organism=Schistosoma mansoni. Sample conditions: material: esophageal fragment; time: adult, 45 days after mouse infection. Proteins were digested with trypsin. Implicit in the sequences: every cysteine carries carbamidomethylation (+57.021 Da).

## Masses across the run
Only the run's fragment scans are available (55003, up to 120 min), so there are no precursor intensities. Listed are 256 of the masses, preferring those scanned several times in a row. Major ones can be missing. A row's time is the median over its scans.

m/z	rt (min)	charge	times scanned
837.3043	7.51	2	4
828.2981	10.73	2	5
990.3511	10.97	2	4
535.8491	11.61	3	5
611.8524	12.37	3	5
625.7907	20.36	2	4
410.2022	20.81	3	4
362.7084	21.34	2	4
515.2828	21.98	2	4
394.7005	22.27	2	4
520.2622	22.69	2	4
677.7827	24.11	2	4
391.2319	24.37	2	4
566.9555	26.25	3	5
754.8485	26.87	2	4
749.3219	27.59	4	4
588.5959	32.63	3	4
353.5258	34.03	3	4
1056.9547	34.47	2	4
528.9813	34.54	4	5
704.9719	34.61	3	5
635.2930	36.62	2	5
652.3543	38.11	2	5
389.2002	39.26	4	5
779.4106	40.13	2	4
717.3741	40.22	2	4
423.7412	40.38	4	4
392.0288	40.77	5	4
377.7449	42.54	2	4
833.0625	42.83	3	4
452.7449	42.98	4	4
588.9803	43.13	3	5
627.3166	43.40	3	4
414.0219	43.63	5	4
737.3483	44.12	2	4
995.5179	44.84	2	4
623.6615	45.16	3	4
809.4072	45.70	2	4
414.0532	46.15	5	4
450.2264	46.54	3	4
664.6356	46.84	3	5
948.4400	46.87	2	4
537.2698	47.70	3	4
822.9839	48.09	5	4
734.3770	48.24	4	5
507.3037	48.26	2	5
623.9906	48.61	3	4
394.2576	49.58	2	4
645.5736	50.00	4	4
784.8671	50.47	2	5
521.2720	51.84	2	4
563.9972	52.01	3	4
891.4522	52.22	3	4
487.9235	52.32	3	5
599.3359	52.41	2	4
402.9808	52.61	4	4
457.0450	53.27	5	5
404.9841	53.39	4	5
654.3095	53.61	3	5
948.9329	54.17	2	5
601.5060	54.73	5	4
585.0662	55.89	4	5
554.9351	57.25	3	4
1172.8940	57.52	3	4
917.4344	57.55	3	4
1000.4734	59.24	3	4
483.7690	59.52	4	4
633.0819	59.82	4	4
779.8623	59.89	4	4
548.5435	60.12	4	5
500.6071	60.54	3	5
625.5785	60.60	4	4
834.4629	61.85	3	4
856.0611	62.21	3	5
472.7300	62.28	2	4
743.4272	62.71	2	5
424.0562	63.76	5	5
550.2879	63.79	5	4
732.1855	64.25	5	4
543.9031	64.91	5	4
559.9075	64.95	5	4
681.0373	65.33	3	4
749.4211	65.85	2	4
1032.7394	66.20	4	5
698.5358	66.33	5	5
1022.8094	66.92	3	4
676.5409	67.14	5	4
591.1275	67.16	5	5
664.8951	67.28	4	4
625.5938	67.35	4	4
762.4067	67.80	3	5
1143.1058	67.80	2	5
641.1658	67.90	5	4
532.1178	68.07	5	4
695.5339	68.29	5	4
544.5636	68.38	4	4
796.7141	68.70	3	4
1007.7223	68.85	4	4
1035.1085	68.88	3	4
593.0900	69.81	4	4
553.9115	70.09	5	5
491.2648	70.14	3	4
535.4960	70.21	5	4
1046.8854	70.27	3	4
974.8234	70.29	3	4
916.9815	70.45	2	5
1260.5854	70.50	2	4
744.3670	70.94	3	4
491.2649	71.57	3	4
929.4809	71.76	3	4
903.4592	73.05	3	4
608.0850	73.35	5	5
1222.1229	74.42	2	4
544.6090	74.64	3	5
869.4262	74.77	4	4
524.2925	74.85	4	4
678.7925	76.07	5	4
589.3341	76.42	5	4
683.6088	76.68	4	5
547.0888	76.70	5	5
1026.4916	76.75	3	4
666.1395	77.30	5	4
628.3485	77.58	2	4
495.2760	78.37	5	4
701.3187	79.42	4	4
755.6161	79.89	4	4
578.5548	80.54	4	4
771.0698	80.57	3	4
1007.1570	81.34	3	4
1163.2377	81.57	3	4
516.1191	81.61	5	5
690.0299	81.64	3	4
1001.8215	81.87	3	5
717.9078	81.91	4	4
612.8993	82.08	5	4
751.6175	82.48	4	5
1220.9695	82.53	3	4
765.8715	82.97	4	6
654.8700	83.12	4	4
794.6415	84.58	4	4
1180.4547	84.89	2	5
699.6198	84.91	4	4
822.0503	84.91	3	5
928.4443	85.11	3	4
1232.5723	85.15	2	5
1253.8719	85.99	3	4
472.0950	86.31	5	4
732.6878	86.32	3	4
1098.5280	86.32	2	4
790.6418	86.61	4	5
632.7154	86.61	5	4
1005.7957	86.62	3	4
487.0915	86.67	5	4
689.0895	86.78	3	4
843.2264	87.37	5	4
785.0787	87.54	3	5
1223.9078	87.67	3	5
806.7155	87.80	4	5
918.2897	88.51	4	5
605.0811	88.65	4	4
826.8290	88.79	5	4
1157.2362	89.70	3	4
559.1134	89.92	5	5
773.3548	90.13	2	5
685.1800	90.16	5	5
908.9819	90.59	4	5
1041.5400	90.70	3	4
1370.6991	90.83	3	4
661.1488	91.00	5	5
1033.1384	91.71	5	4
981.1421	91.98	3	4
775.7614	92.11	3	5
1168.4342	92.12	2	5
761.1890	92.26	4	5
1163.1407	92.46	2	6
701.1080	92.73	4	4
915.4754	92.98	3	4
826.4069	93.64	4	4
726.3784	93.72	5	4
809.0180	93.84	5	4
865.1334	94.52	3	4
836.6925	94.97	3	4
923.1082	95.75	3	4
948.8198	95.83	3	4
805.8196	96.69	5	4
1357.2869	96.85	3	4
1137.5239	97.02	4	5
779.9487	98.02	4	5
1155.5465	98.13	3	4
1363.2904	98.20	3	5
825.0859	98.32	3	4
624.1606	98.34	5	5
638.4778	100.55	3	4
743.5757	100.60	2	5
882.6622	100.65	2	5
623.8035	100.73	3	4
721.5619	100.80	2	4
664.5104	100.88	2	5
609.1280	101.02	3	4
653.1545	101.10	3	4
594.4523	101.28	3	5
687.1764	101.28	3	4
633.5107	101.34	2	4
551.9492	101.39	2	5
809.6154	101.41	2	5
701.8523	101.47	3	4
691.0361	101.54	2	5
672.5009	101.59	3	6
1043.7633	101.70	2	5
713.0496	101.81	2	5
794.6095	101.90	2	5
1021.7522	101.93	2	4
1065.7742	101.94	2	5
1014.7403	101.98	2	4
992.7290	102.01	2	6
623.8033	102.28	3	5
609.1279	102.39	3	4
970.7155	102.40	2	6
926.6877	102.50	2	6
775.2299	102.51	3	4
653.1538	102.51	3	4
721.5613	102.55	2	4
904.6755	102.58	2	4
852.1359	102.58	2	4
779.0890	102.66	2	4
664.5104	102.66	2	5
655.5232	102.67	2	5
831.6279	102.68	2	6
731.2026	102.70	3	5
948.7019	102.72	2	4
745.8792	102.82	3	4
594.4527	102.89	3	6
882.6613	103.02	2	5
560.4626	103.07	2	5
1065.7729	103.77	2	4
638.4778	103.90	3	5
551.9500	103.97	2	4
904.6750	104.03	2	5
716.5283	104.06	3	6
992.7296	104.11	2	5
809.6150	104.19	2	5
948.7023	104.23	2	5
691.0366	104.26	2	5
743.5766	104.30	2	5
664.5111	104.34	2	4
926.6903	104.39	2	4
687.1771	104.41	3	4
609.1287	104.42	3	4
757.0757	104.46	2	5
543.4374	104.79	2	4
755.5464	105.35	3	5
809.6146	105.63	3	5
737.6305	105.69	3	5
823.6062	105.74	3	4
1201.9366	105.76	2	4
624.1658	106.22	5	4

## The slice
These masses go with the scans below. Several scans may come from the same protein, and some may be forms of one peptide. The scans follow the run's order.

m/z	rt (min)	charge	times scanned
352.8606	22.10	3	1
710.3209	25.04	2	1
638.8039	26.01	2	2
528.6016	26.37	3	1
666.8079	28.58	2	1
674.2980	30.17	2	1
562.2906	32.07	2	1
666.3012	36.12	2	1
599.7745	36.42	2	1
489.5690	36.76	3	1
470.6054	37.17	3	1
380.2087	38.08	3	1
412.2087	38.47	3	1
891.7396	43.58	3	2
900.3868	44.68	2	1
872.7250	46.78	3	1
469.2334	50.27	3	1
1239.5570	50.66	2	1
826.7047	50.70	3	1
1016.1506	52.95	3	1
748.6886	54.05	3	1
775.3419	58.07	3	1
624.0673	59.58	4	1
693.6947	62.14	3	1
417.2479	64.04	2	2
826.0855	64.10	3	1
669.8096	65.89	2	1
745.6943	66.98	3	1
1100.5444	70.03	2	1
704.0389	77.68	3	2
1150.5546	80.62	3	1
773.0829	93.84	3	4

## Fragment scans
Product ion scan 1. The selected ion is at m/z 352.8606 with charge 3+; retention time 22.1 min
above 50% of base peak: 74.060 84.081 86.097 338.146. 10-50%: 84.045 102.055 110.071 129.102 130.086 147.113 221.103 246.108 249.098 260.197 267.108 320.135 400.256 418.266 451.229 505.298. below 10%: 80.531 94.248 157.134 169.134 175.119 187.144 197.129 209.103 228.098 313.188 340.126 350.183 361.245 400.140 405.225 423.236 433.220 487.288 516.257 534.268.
Proposed peptide: EHALTSGTIK
Confidence: 0.99
Annotated peaks: 74.060 -> y(1)^2; 84.045 -> imm. E-18; 84.081 -> imm. K-17; 86.097 -> imm. L/I; 102.055 -> a(1); 110.071 -> imm. H; 129.102 -> y(1)-18; 130.086 -> y(1)-17; 147.113 -> y(1); 209.103 -> internal HA; 228.098 -> internal TSG-18; 246.108 -> internal TSG; 249.098 -> b(2)-18; 260.197 -> y(2); 267.108 -> b(2); 320.135 -> b(3)-18; 338.146 -> b(3); 361.245 -> y(3); 400.256 -> y(4)-18; 418.266 -> y(4); 423.236 -> a(4); 433.220 -> b(4)-18; 451.229 -> b(4); 487.288 -> y(5)-18; 505.298 -> y(5); 534.268 -> b(5)-18

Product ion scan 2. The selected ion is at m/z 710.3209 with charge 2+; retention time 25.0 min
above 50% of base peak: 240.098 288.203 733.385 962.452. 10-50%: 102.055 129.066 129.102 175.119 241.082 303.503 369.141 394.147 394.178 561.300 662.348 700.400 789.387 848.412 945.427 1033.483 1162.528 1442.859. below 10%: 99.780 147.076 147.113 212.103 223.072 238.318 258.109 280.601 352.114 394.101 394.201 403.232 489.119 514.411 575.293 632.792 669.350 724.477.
Proposed peptide: EQEANDATSADLR
Confidence: 0.99
Annotated peaks: 102.055 -> a(1); 175.119 -> y(1); 240.098 -> b(2)-18; 241.082 -> b(2)-17; 258.109 -> b(2); 288.203 -> y(2); 369.141 -> b(3)-18; 403.232 -> y(3); 561.300 -> y(5); 662.348 -> y(6); 733.385 -> y(7); 848.412 -> y(8); 945.427 -> y(9)-17; 962.452 -> y(9); 1033.483 -> y(10); 1162.528 -> y(11)

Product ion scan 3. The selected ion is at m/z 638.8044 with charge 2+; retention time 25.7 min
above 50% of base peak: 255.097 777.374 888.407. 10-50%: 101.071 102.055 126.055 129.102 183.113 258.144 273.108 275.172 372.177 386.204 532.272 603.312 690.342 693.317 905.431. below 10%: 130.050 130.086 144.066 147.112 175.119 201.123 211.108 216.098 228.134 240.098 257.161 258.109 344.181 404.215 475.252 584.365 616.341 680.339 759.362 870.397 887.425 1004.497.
Proposed peptide: (+42.01)-TEVQSSAGAEQK
Confidence: 0.99
Annotated peaks: 101.071 -> imm. Q; 102.055 -> imm. E; 129.102 -> y(1)-18; 130.086 -> y(1)-17; 144.066 -> b(1); 147.112 -> y(1); 216.098 -> internal QS; 228.134 -> internal VQ; 240.098 -> internal EQ-18; 255.097 -> b(2)-18; 257.161 -> y(2)-18; 258.109 -> internal EQ; 258.144 -> y(2)-17; 273.108 -> b(2); 275.172 -> y(2); 344.181 -> a(3); 372.177 -> b(3); 386.204 -> y(3)-18; 404.215 -> y(3); 475.252 -> y(4); 532.272 -> y(5); 603.312 -> y(6); 690.342 -> y(7); 759.362 -> y(8)-18; 777.374 -> y(8); 887.425 -> y(9)-18; 888.407 -> y(9)-17; 905.431 -> y(9); 1004.497 -> y(10)

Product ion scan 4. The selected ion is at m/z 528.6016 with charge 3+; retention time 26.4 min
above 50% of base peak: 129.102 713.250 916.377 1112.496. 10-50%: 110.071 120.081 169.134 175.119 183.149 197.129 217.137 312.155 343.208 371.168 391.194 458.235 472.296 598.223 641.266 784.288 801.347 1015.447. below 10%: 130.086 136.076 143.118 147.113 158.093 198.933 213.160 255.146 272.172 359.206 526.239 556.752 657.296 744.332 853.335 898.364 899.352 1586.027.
Proposed peptide: KVLMPVDGSEHSER
Confidence: 0.99
Annotated peaks: 110.071 -> imm. H; 158.093 -> y(1)-17; 169.134 -> internal PV-28; 175.119 -> y(1); 197.129 -> internal PV; 213.160 -> internal VL; 312.155 -> internal PVD; 391.194 -> y(3); 472.296 -> b(4); 556.752 -> y(10)^2; 657.296 -> y(5); 744.332 -> y(6); 801.347 -> y(7); 898.364 -> y(8)-18; 899.352 -> y(8)-17; 916.377 -> y(8); 1015.447 -> y(9); 1112.496 -> y(10)

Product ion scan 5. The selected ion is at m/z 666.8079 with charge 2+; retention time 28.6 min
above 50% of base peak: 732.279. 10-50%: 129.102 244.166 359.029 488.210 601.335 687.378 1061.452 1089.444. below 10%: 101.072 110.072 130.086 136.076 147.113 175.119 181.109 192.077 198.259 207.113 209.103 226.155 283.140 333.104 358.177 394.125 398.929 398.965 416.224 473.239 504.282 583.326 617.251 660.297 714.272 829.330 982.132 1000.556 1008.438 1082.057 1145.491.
Proposed peptide: (+42.01)-SDSREDPPYPK
Confidence: 0.99
Annotated peaks: 129.102 -> y(1)-18; 130.086 -> y(1)-17; 136.076 -> imm. Y; 147.113 -> y(1); 226.155 -> y(2)-18; 244.166 -> y(2); 358.177 -> internal PPY; 488.210 -> b(4); 504.282 -> y(4); 601.335 -> y(5); 617.251 -> b(5); 714.272 -> b(6)-18; 732.279 -> b(6); 829.330 -> b(7); 1061.452 -> a(9); 1089.444 -> b(9)

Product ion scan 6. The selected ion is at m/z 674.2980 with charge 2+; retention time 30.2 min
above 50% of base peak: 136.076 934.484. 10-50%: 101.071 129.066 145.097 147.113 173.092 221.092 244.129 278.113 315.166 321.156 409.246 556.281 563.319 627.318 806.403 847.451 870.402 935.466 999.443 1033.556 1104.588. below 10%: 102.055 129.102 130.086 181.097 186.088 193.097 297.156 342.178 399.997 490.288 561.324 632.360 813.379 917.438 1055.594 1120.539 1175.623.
Proposed peptide: YGGAEGADAM(+15.99)YVK
Confidence: 0.99
Annotated peaks: 102.055 -> imm. E; 129.102 -> y(1)-18; 130.086 -> y(1)-17; 136.076 -> imm. Y; 147.113 -> y(1); 186.088 -> internal GGA; 193.097 -> a(2); 221.092 -> b(2); 278.113 -> b(3); 409.246 -> y(3); 556.281 -> y(4); 563.319 -> y(5)-64; 627.318 -> y(5); 806.403 -> y(8)-64; 813.379 -> y(7); 870.402 -> y(8); 999.443 -> y(9)
Another precursor seems to contribute: TAAAVSSQAATLEK (2+, m/z 674.36): 173.092 -> b(2); 244.129 -> b(3); 315.166 -> b(4); 490.288 -> y(4); 561.324 -> y(5); 632.360 -> y(6); 847.451 -> y(8); 934.484 -> y(9); 1033.556 -> y(10); 1104.588 -> y(11); 1175.623 -> y(12)

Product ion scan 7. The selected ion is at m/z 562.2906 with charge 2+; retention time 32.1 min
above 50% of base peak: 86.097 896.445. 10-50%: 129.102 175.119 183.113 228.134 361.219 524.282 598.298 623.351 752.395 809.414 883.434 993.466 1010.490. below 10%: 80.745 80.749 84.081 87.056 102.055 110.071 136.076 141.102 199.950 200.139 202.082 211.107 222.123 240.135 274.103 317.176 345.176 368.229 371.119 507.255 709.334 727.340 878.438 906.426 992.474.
Proposed peptide: INSGEVYSVR
Confidence: 0.99
Annotated peaks: 86.097 -> imm. L/I; 87.056 -> imm. N; 102.055 -> imm. E; 136.076 -> imm. Y; 175.119 -> y(1); 200.139 -> a(2); 202.082 -> internal NS; 211.107 -> b(2)-17; 228.134 -> b(2); 274.103 -> internal SGE; 361.219 -> y(3); 507.255 -> y(4)-17; 524.282 -> y(4); 623.351 -> y(5); 752.395 -> y(6); 809.414 -> y(7); 878.438 -> y(8)-18; 896.445 -> y(8); 992.474 -> y(9)-18; 993.466 -> y(9)-17; 1010.490 -> y(9)

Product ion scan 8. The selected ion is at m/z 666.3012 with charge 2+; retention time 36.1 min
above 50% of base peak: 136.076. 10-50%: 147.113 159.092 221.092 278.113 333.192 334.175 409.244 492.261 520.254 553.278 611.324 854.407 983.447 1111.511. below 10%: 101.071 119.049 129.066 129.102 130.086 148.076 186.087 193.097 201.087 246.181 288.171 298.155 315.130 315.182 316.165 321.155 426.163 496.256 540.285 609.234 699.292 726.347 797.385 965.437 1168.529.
Compared with scan 6, the neutral mass is about 15.99 Da lighter. The peaks in common include scan 6's b(2), b(3), y(1) and y(3). Moved by the same mass: scan 6's y(4) to 540.285, y(5) to 611.324, y(7) to 797.385, y(8) to 854.407, y(9) to 983.447.
Proposed peptide: YGGAEGADAMYVK
Confidence: 0.99
Annotated peaks: 101.071 -> internal GA-28; 129.066 -> internal GA; 129.102 -> y(1)-18; 130.086 -> y(1)-17; 136.076 -> imm. Y; 147.113 -> y(1); 186.087 -> internal GGA; 193.097 -> a(2); 201.087 -> internal AE; 221.092 -> b(2); 246.181 -> y(2); 278.113 -> b(3); 315.130 -> internal GGAE; 409.244 -> y(3); 540.285 -> y(4); 611.324 -> y(5); 726.347 -> y(6); 797.385 -> y(7); 854.407 -> y(8); 965.437 -> y(9)-18; 983.447 -> y(9); 1111.511 -> y(11); 1168.529 -> y(12)

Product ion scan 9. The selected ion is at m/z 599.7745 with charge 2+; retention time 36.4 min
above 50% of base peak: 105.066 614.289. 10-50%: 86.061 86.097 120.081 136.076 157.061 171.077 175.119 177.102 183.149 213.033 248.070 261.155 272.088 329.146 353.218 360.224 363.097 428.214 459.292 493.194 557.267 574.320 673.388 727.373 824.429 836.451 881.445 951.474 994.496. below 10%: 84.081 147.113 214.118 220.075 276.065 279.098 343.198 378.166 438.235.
Proposed peptide: SCDYVDVNVK
Confidence: 0.99
Annotated peaks: 84.081 -> imm. K-17; 136.076 -> imm. Y; 147.113 -> y(1); 220.075 -> a(2); 248.070 -> b(2); 329.146 -> internal DVN; 343.198 -> y(3)-17; 360.224 -> y(3); 363.097 -> b(3); 378.166 -> internal DYV; 428.214 -> internal VDVN; 459.292 -> y(4); 493.194 -> internal DYVD; 574.320 -> y(5); 673.388 -> y(6); 836.451 -> y(7); 951.474 -> y(8)

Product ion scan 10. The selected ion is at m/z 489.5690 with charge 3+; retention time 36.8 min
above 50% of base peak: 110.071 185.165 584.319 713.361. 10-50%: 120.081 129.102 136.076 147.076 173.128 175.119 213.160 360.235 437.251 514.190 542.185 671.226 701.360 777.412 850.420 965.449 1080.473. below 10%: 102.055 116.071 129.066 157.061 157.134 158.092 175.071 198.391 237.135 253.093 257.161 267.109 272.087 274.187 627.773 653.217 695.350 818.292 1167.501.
Proposed peptide: LVSSDDHEFYVR
Confidence: 0.99
Annotated peaks: 102.055 -> imm. E; 110.071 -> imm. H; 120.081 -> imm. F; 136.076 -> imm. Y; 147.076 -> internal SS-28; 157.061 -> internal SS-18; 158.092 -> y(1)-17; 175.071 -> internal SS; 175.119 -> y(1); 185.165 -> a(2); 213.160 -> b(2); 253.093 -> internal DH; 257.161 -> y(2)-17; 267.109 -> internal HE; 274.187 -> y(2); 437.251 -> y(3); 584.319 -> y(4); 627.773 -> y(10)^2; 695.350 -> y(5)-18; 713.361 -> y(5); 850.420 -> y(6); 965.449 -> y(7); 1080.473 -> y(8); 1167.501 -> y(9)

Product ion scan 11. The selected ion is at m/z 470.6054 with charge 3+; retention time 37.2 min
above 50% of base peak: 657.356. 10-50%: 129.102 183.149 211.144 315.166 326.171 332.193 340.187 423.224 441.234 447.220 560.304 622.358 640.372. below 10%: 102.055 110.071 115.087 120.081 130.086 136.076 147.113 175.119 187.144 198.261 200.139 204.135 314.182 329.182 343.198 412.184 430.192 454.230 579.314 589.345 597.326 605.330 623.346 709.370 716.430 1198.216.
Proposed peptide: AKPLETLPIDQGK
Confidence: 0.99
Annotated peaks: 102.055 -> imm. E; 129.102 -> y(1)-18; 130.086 -> y(1)-17; 147.113 -> y(1); 183.149 -> internal PL-28; 200.139 -> b(2); 204.135 -> y(2); 211.144 -> internal PL; 314.182 -> y(3)-18; 315.166 -> y(3)-17; 326.171 -> internal PID; 329.182 -> y(6)^2; 332.193 -> y(3); 340.187 -> internal PLE; 430.192 -> y(4)-17; 441.234 -> internal PLET; 447.220 -> y(4); 454.230 -> internal PIDQ; 560.304 -> y(5); 597.326 -> y(11)-17^2; 622.358 -> b(6)-18; 623.346 -> b(6)-17; 640.372 -> b(6); 657.356 -> y(6)

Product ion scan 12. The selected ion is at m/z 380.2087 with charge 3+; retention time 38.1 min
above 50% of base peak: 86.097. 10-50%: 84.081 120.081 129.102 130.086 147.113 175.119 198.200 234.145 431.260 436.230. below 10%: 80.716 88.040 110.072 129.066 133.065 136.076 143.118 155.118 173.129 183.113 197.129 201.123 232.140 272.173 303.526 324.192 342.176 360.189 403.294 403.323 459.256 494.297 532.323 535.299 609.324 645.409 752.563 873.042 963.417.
Proposed peptide: SKGSVADLFSK
Confidence: 0.99
Annotated peaks: 84.081 -> imm. K-17; 86.097 -> imm. L/I; 88.040 -> imm. D; 120.081 -> imm. F; 129.102 -> y(1)-18; 130.086 -> y(1)-17; 147.113 -> y(1); 234.145 -> y(2); 342.176 -> b(4)-18; 360.189 -> b(4); 431.260 -> a(5); 459.256 -> b(5); 494.297 -> y(4); 609.324 -> y(5)

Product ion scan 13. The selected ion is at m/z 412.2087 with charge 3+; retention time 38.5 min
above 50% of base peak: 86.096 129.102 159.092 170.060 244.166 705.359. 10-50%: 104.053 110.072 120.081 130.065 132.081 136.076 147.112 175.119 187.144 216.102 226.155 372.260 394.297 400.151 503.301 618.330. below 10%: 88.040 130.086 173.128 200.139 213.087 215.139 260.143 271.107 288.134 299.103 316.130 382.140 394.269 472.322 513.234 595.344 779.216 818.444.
Proposed peptide: WETLSDMKPK
Confidence: 0.99
Annotated peaks: 86.096 -> imm. L/I; 88.040 -> imm. D; 104.053 -> imm. M; 129.102 -> y(1)-18; 130.086 -> y(1)-17; 147.112 -> y(1); 159.092 -> imm. W; 187.144 -> internal TL-28; 215.139 -> internal TL; 226.155 -> y(2)-18; 244.166 -> y(2); 260.143 -> internal MK; 288.134 -> a(2); 316.130 -> b(2); 372.260 -> y(3); 503.301 -> y(4); 618.330 -> y(5); 705.359 -> y(6); 818.444 -> y(7)

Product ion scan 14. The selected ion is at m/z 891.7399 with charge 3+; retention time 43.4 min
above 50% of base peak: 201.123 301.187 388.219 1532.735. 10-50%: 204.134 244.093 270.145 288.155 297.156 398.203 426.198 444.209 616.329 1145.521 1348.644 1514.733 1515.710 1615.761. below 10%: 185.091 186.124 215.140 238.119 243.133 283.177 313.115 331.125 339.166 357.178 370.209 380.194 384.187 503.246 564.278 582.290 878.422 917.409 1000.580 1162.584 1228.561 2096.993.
Proposed peptide: unknown

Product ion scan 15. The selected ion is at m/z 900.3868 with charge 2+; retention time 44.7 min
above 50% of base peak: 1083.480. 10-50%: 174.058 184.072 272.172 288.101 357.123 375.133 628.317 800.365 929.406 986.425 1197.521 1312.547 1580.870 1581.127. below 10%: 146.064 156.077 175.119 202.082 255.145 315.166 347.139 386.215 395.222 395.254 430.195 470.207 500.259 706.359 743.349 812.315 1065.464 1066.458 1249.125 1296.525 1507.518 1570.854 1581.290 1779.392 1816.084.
Proposed peptide: (+42.01)-MNSLDNPGEGDQNNPR
Confidence: 0.99
Annotated peaks: 146.064 -> a(1); 174.058 -> b(1); 175.119 -> y(1); 184.072 -> internal NS-18; 202.082 -> internal NS; 255.145 -> y(2)-17; 272.172 -> y(2); 288.101 -> b(2); 315.166 -> internal NSL; 347.139 -> a(3); 357.123 -> b(3)-18; 375.133 -> b(3); 386.215 -> y(3); 430.195 -> internal NSLD; 470.207 -> b(4)-18; 500.259 -> y(4); 628.317 -> y(5); 743.349 -> y(6); 800.365 -> y(7); 929.406 -> y(8); 986.425 -> y(9); 1065.464 -> y(10)-18; 1066.458 -> y(10)-17; 1083.480 -> y(10); 1197.521 -> y(11); 1312.547 -> y(12)

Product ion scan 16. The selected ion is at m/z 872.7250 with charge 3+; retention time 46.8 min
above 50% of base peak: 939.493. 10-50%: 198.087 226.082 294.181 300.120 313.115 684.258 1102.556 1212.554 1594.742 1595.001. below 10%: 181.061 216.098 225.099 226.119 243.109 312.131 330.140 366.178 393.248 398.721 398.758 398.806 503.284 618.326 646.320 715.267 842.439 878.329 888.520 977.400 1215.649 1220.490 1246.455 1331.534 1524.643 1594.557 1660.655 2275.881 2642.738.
Proposed peptide: QNSQNEVCCGSHLYPGAGTYVFK
Confidence: 0.90
Annotated peaks: 198.087 -> internal SQ-18; 216.098 -> internal SQ; 225.099 -> b(2)-18; 226.082 -> b(2)-17; 226.119 -> internal PGA; 243.109 -> b(2); 294.181 -> y(2); 312.131 -> b(3)-18; 313.115 -> b(3)-17; 330.140 -> b(3); 393.248 -> y(3); 684.258 -> b(6)-17; 842.439 -> y(8); 939.493 -> y(9); 1102.556 -> y(10); 1215.649 -> y(11); 1246.455 -> b(11)-18; 1660.655 -> b(14)-17

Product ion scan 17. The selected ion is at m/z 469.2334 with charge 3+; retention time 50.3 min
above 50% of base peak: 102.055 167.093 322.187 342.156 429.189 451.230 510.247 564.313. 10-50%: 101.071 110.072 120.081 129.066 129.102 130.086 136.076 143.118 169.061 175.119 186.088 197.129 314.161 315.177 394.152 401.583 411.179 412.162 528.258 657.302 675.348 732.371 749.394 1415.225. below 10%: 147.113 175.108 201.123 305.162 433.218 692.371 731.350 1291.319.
Proposed peptide: not identified

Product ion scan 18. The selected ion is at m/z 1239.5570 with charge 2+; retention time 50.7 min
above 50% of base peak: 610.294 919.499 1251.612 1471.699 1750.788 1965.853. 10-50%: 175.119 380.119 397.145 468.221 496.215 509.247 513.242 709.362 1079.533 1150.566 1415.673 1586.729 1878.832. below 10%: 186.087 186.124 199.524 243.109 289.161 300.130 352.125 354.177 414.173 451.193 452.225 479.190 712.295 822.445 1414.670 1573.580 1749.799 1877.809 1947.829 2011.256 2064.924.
Proposed peptide: GGQGNVSEYDGYTACPIVTGYNR
Confidence: 0.99
Annotated peaks: 175.119 -> y(1); 186.087 -> internal GQ; 243.109 -> b(3); 289.161 -> y(2); 300.130 -> b(4); 397.145 -> b(5)-17; 414.173 -> b(5); 452.225 -> y(3); 496.215 -> b(6)-17; 509.247 -> y(4); 513.242 -> b(6); 610.294 -> y(5); 709.362 -> y(6); 712.295 -> b(8)-17; 822.445 -> y(7); 919.499 -> y(8); 1079.533 -> y(9); 1150.566 -> y(10); 1251.612 -> y(11); 1414.670 -> y(12); 1415.673 -> y(12)+i; 1471.699 -> y(13); 1586.729 -> y(14); 1749.799 -> y(15); 1878.832 -> y(16); 1965.853 -> y(17); 2064.924 -> y(18)

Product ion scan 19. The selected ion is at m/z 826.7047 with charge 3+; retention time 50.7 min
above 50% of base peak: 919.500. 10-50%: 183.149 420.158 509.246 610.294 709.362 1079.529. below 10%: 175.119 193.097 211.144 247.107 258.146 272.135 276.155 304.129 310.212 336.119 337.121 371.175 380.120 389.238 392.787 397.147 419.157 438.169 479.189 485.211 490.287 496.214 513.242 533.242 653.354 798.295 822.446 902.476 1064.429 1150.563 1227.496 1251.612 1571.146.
Same neutral mass as scan 18, at another charge and at about the same time. Shared peaks include that scan's y(4), y(5), y(6), y(7), y(8), y(9), y(10) and y(11).
Proposed peptide: GGQGNVSEYDGYTACPIVTGYNR
Confidence: 0.99
Annotated peaks: 175.119 -> y(1); 183.149 -> internal PI-28; 211.144 -> internal PI; 258.146 -> internal VTG; 272.135 -> y(2)-17; 310.212 -> internal PIV; 336.119 -> internal YDG; 371.175 -> internal CPI; 397.147 -> b(5)-17; 496.214 -> b(6)-17; 509.246 -> y(4); 513.242 -> b(6); 610.294 -> y(5); 709.362 -> y(6); 822.446 -> y(7); 902.476 -> y(8)-17; 919.500 -> y(8); 1064.429 -> b(11); 1079.529 -> y(9); 1150.563 -> y(10); 1227.496 -> b(12); 1251.612 -> y(11)

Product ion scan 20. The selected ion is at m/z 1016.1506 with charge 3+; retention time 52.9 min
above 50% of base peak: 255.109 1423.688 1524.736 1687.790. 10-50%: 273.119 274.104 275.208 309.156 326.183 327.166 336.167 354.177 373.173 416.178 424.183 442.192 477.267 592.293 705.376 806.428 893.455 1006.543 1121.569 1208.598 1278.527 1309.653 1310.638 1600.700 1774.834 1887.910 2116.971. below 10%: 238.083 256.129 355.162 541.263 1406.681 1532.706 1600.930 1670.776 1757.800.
Proposed peptide: ANSVSADVSVNDLSYTNTSDLSTLDSDKK
Confidence: 0.99
Annotated peaks: 255.109 -> b(3)-18; 273.119 -> b(3); 274.104 -> internal SAD; 275.208 -> y(2); 354.177 -> b(4)-18; 355.162 -> b(4)-17; 373.173 -> internal VSAD; 416.178 -> internal SVND; 442.192 -> b(5)-17; 477.267 -> y(4); 592.293 -> y(5); 705.376 -> y(6); 806.428 -> y(7); 893.455 -> y(8); 1006.543 -> y(9); 1121.569 -> y(10); 1208.598 -> y(11); 1309.653 -> y(12); 1423.688 -> y(13); 1524.736 -> y(14); 1670.776 -> y(15)-17; 1687.790 -> y(15); 1757.800 -> y(16)-17; 1774.834 -> y(16); 1887.910 -> y(17); 2116.971 -> y(19)

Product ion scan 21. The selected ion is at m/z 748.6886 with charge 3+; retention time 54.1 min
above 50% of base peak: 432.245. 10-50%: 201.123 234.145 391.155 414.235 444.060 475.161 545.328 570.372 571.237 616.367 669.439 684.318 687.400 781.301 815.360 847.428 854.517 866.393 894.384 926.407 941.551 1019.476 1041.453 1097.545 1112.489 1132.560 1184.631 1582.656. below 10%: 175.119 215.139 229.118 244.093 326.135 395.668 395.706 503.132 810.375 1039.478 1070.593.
Proposed peptide: HNHYDNIFALGDCAALPTSK
Confidence: 0.99
Annotated peaks: 234.145 -> y(2); 391.155 -> b(6)^2; 414.235 -> y(4)-18; 432.245 -> y(4); 545.328 -> y(5); 616.367 -> y(6); 687.400 -> y(7); 781.301 -> b(6); 847.428 -> y(8); 866.393 -> a(7); 894.384 -> b(7); 1019.476 -> y(10); 1041.453 -> b(8); 1112.489 -> b(9); 1132.560 -> y(11)

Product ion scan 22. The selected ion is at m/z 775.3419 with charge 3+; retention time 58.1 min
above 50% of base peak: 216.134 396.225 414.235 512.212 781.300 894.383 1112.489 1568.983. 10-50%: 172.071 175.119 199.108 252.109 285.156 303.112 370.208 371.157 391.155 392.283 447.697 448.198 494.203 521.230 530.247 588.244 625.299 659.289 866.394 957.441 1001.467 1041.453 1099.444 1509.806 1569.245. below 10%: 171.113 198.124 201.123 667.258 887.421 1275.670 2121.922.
Against scan 21, this peptide measures about 79.96 Da heavier. Recurring here: that scan's b(6), b(6)^2, b(7), b(8) and b(9). Shifted by that mass: that scan's y(4) to 512.212, y(5) to 625.299, y(10) to 1099.444.
Proposed peptide: HNHYDNIFALGDCAALPTS(+79.97)K
Confidence: 0.98
Annotated peaks: 171.113 -> internal LG; 199.108 -> internal PT; 216.134 -> y(2)-98; 252.109 -> b(2); 303.112 -> internal CAA; 371.157 -> b(3)-18; 391.155 -> b(6)^2; 414.235 -> y(4)-98; 447.697 -> b(7)^2; 494.203 -> y(4)-18; 512.212 -> y(4); 521.230 -> b(8)^2; 625.299 -> y(5); 667.258 -> b(5); 781.300 -> b(6); 866.394 -> a(7); 894.383 -> b(7); 1001.467 -> y(10)-98; 1041.453 -> b(8); 1099.444 -> y(10); 1112.489 -> b(9)

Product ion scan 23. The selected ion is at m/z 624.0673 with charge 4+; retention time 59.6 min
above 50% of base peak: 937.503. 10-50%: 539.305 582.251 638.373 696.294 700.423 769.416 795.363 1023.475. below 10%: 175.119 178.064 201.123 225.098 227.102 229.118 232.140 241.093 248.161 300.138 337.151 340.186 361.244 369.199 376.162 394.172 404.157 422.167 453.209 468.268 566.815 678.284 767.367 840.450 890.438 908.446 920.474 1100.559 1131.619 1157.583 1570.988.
Proposed peptide: IKYDFLHITPPM(+15.99)CCPEILTK isolated at M+1
Confidence: 0.45
Not ruled out: IKYDFLHITP(+15.99)PMCCPEILTK isolated at M+1 - 0.05; IKYDFLHITPP(+15.99)MCCPEILTK isolated at M+1 - 0.05
Localization is not certain.
Annotated peaks (best match): 248.161 -> y(2); 361.244 -> y(3); 700.423 -> y(6); 1131.619 -> b(9)

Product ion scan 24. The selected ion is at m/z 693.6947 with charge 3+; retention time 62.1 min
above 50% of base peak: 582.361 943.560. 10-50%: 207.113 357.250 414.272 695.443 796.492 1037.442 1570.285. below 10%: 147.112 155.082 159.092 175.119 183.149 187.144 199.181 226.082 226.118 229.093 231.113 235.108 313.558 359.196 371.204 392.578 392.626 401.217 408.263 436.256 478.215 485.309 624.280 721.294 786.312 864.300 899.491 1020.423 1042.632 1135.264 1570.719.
Proposed peptide: AYQNFNGGNAVFTLPAGPIK
Confidence: 0.99
Annotated peaks: 147.112 -> y(1); 155.082 -> internal GP; 207.113 -> a(2); 226.118 -> internal PAG; 229.093 -> internal NGG; 235.108 -> b(2); 357.250 -> y(3); 414.272 -> y(4); 436.256 -> internal PAGPI; 485.309 -> y(5); 582.361 -> y(6); 624.280 -> b(5); 695.443 -> y(7); 721.294 -> b(6)-17; 796.492 -> y(8); 943.560 -> y(9); 1020.423 -> b(10)-17; 1037.442 -> b(10); 1042.632 -> y(10)

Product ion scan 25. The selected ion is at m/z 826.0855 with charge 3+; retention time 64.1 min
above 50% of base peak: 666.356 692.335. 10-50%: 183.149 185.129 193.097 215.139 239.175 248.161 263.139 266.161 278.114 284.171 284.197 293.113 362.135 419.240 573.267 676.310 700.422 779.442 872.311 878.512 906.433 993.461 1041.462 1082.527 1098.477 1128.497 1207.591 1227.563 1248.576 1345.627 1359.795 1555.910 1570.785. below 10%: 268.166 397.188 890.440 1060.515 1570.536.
Proposed peptide: IKYDFLHITPPMCCPEILTK
Confidence: 0.60
Annotated peaks: 248.161 -> y(2); 700.422 -> y(6); 993.461 -> b(16)-17^2; 1248.576 -> y(10); 1345.627 -> y(11)
Another precursor seems to contribute: LAVVYESVPCGNESLKPVPAVTLVLPVADHK (4+, m/z 826.20): 185.129 -> b(2); 284.171 -> y(2); 284.197 -> b(3); 666.356 -> y(6); 779.442 -> y(7); 878.512 -> y(8); 1359.795 -> y(13); 1555.910 -> y(15)

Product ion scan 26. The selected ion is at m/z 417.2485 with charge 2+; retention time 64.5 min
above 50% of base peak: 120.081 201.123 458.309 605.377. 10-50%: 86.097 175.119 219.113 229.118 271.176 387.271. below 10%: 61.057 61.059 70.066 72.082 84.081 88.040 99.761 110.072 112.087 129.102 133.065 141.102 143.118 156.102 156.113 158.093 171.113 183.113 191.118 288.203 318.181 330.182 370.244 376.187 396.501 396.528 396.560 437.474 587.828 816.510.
Proposed peptide: DLFAVLR
Confidence: 0.99
Annotated peaks: 72.082 -> imm. V; 86.097 -> imm. L/I; 88.040 -> a(1); 112.087 -> imm. R-17; 120.081 -> imm. F; 143.118 -> internal AV-28; 158.093 -> y(1)-17; 171.113 -> internal AV; 175.119 -> y(1); 191.118 -> internal FA-28; 201.123 -> a(2); 219.113 -> internal FA; 229.118 -> b(2); 271.176 -> y(2)-17; 288.203 -> y(2); 318.181 -> internal FAV; 370.244 -> y(3)-17; 376.187 -> b(3); 387.271 -> y(3); 458.309 -> y(4); 605.377 -> y(5)

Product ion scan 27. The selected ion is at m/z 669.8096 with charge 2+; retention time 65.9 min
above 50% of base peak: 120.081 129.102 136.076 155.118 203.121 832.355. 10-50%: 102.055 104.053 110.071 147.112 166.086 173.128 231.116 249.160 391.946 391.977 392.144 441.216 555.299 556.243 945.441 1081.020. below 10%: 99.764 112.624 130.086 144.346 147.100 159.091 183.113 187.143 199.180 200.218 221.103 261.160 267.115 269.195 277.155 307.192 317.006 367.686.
Proposed peptide: VMYLFEDYMK
Confidence: 0.99
Annotated peaks: 102.055 -> imm. E; 104.053 -> imm. M; 120.081 -> imm. F; 129.102 -> y(1)-18; 130.086 -> y(1)-17; 136.076 -> imm. Y; 147.112 -> y(1); 203.121 -> a(2); 231.116 -> b(2); 249.160 -> internal YL-28; 261.160 -> internal LF; 277.155 -> internal YL; 392.144 -> internal FED; 441.216 -> y(3); 556.243 -> y(4); 832.355 -> y(6); 945.441 -> y(7)

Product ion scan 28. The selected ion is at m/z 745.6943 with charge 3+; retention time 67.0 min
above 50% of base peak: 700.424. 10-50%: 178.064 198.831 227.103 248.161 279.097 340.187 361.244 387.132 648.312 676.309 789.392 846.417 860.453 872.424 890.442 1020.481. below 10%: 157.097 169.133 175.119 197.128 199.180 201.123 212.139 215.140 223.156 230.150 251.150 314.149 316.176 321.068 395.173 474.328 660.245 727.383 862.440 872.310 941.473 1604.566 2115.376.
Proposed peptide: YDFLHITPPMCCPEILTK
Confidence: 0.99
Annotated peaks: 197.128 -> internal IT-18; 215.140 -> internal IT; 223.156 -> internal LH-28; 227.103 -> internal PE; 230.150 -> y(2)-18; 248.161 -> y(2); 251.150 -> internal LH; 279.097 -> b(2); 321.068 -> internal CC; 340.187 -> internal PEI; 361.244 -> y(3); 387.132 -> internal CPE; 474.328 -> y(4); 648.312 -> a(5); 676.309 -> b(5); 700.424 -> y(6); 789.392 -> b(6); 860.453 -> y(7); 862.440 -> a(7); 872.424 -> b(7)-18; 890.442 -> b(7); 1020.481 -> y(8)

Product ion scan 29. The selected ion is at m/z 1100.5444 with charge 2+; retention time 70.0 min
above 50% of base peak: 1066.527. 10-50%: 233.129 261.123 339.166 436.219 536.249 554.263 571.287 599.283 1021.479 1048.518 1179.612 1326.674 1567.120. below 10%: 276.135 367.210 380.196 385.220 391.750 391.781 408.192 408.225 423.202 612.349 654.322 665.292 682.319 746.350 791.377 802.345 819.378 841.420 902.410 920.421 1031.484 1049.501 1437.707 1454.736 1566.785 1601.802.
Proposed peptide: GTRM(+15.99)HFAIVYPDSRGTYGR
Confidence: 0.60
Annotated peaks: 536.249 -> y(5)-17; 599.283 -> b(5); 746.350 -> b(6); 1437.707 -> y(13)-17; 1454.736 -> y(13); 1601.802 -> y(14)

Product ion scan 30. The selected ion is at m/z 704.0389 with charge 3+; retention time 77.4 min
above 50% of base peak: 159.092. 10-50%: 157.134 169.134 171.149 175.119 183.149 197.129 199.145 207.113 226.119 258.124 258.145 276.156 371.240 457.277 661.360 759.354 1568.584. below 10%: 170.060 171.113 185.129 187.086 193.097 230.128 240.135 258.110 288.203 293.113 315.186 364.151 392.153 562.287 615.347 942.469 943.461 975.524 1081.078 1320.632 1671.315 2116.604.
Proposed peptide: no reliable match

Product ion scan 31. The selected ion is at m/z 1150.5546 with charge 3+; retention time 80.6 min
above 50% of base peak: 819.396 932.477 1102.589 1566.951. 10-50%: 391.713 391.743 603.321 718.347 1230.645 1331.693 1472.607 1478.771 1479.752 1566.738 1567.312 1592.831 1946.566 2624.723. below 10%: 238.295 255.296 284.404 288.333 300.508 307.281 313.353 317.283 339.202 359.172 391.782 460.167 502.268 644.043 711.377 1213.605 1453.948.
Proposed peptide: SVTDNELENMLESGNPQIFTQGIITDTQQAR
Confidence: 0.90
Annotated peaks: 339.202 -> internal PQI; 359.172 -> internal NML; 460.167 -> internal TDNE; 502.268 -> y(4); 603.321 -> y(5); 718.347 -> y(6); 819.396 -> y(7); 932.477 -> y(8); 1102.589 -> y(10); 1213.605 -> y(11)-17; 1230.645 -> y(11); 1331.693 -> y(12); 1478.771 -> y(13)

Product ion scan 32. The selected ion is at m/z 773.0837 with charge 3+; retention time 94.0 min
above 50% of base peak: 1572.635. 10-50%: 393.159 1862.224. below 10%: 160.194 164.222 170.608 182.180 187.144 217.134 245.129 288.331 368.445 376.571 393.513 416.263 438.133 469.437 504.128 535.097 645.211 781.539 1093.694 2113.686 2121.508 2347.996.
Proposed peptide: none found

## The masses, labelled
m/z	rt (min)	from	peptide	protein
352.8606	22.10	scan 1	EHALTSGTIK	Elongin-C (G4VL25)
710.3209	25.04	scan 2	EQEANDATSADLR	Syntaxin, putative (A0A3Q0KTV4)
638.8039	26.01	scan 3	(+42.01)-TEVQSSAGAEQK	Elongin-C (G4VL25)
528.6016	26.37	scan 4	KVLMPVDGSEHSER	Universal stress protein G, putative (G4LZI3)
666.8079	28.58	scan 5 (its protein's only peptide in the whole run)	(+42.01)-SDSREDPPYPK	Putative lipopolysaccharide-induced transcription factor regulating tumor necrosis factor alpha (A0A3Q0KDH5) (rests on one peptide)
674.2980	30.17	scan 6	YGGAEGADAM(+15.99)YVK	Elongin-C (G4VL25)
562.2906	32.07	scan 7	INSGEVYSVR	Golgi resident protein GCP60 (G4M014)
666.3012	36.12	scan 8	YGGAEGADAMYVK	Elongin-C (G4VL25)
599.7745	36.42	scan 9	SCDYVDVNVK	Sulfide:quinone oxidoreductase, mitochondrial (A0A3Q0KGN3)
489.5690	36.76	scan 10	LVSSDDHEFYVR	Elongin-C (G4VL25)
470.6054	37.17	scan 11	AKPLETLPIDQGK	Sulfide:quinone oxidoreductase, mitochondrial (A0A3Q0KGN3)
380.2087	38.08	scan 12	SKGSVADLFSK	Golgi resident protein GCP60 (G4M014)
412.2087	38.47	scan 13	WETLSDMKPK	Golgi resident protein GCP60 (G4M014)
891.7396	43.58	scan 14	unlabelled	-
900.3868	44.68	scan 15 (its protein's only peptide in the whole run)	(+42.01)-MNSLDNPGEGDQNNPR	Guanine nucleotide-binding protein subunit gamma (G4VPE9) (rests on one peptide)
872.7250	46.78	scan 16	QNSQNEVCCGSHLYPGAGTYVFK	Golgi resident protein GCP60 (G4M014)
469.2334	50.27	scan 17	unlabelled	-
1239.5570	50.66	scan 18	GGQGNVSEYDGYTACPIVTGYNR	Sulfide:quinone oxidoreductase, mitochondrial (A0A3Q0KGN3)
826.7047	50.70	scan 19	GGQGNVSEYDGYTACPIVTGYNR	Sulfide:quinone oxidoreductase, mitochondrial (A0A3Q0KGN3)
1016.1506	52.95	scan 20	ANSVSADVSVNDLSYTNTSDLSTLDSDKK	Golgi resident protein GCP60 (G4M014)
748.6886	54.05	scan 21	HNHYDNIFALGDCAALPTSK	Sulfide:quinone oxidoreductase, mitochondrial (A0A3Q0KGN3)
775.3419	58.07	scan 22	HNHYDNIFALGDCAALPTS(+79.97)K	Sulfide:quinone oxidoreductase, mitochondrial (A0A3Q0KGN3)
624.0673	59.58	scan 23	IKYDFLHITPPM(+15.99)CCPEILTK isolated at M+1 (only a guess)	Sulfide:quinone oxidoreductase, mitochondrial (A0A3Q0KGN3), if the peptide is right
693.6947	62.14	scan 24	AYQNFNGGNAVFTLPAGPIK	Sulfide:quinone oxidoreductase, mitochondrial (A0A3Q0KGN3)
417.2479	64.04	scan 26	DLFAVLR	Syntaxin, putative (A0A3Q0KTV4)
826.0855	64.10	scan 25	IKYDFLHITPPMCCPEILTK (uncertain)	Sulfide:quinone oxidoreductase, mitochondrial (A0A3Q0KGN3), if the peptide is right
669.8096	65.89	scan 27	VMYLFEDYMK	Sulfide:quinone oxidoreductase, mitochondrial (A0A3Q0KGN3)
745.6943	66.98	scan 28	YDFLHITPPMCCPEILTK	Sulfide:quinone oxidoreductase, mitochondrial (A0A3Q0KGN3)
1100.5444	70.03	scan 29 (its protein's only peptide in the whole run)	GTRM(+15.99)HFAIVYPDSRGTYGR (uncertain)	18 kDa Sin3-associated polypeptide (A0A5K4F6Y3), if the peptide is right (rests on one peptide)
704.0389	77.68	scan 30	unlabelled	-
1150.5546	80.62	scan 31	SVTDNELENMLESGNPQIFTQGIITDTQQAR	Syntaxin, putative (A0A3Q0KTV4)
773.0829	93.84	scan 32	unlabelled	-

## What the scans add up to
- Scans 1, 3, 6, 8 and 10: 4 peptides of Elongin-C (G4VL25). These scans cover residues 2-38 and 40-49 of its 118 residues.
- Scans 2, 26 and 31: 3 peptides of Syntaxin, putative (A0A3Q0KTV4). These scans cover residues 4-10, 105-117 and 162-192 of its 294 residues.
- Scans 7, 12, 13, 16 and 20: 5 peptides of Golgi resident protein GCP60 (G4M014). These scans cover residues 88-97, 124-134, 295-323, 365-374 and 452-474 of its 495 residues.
- Scans 9, 11, 18, 19, 21, 22, 24, 27 and 28: 7 peptides of Sulfide:quinone oxidoreductase, mitochondrial (A0A3Q0KGN3). These scans cover residues 215-234, 242-251, 322-339, 348-357, 361-380, 402-424 and 434-446 of its 494 residues. Scans 23 and 25 may belong here too.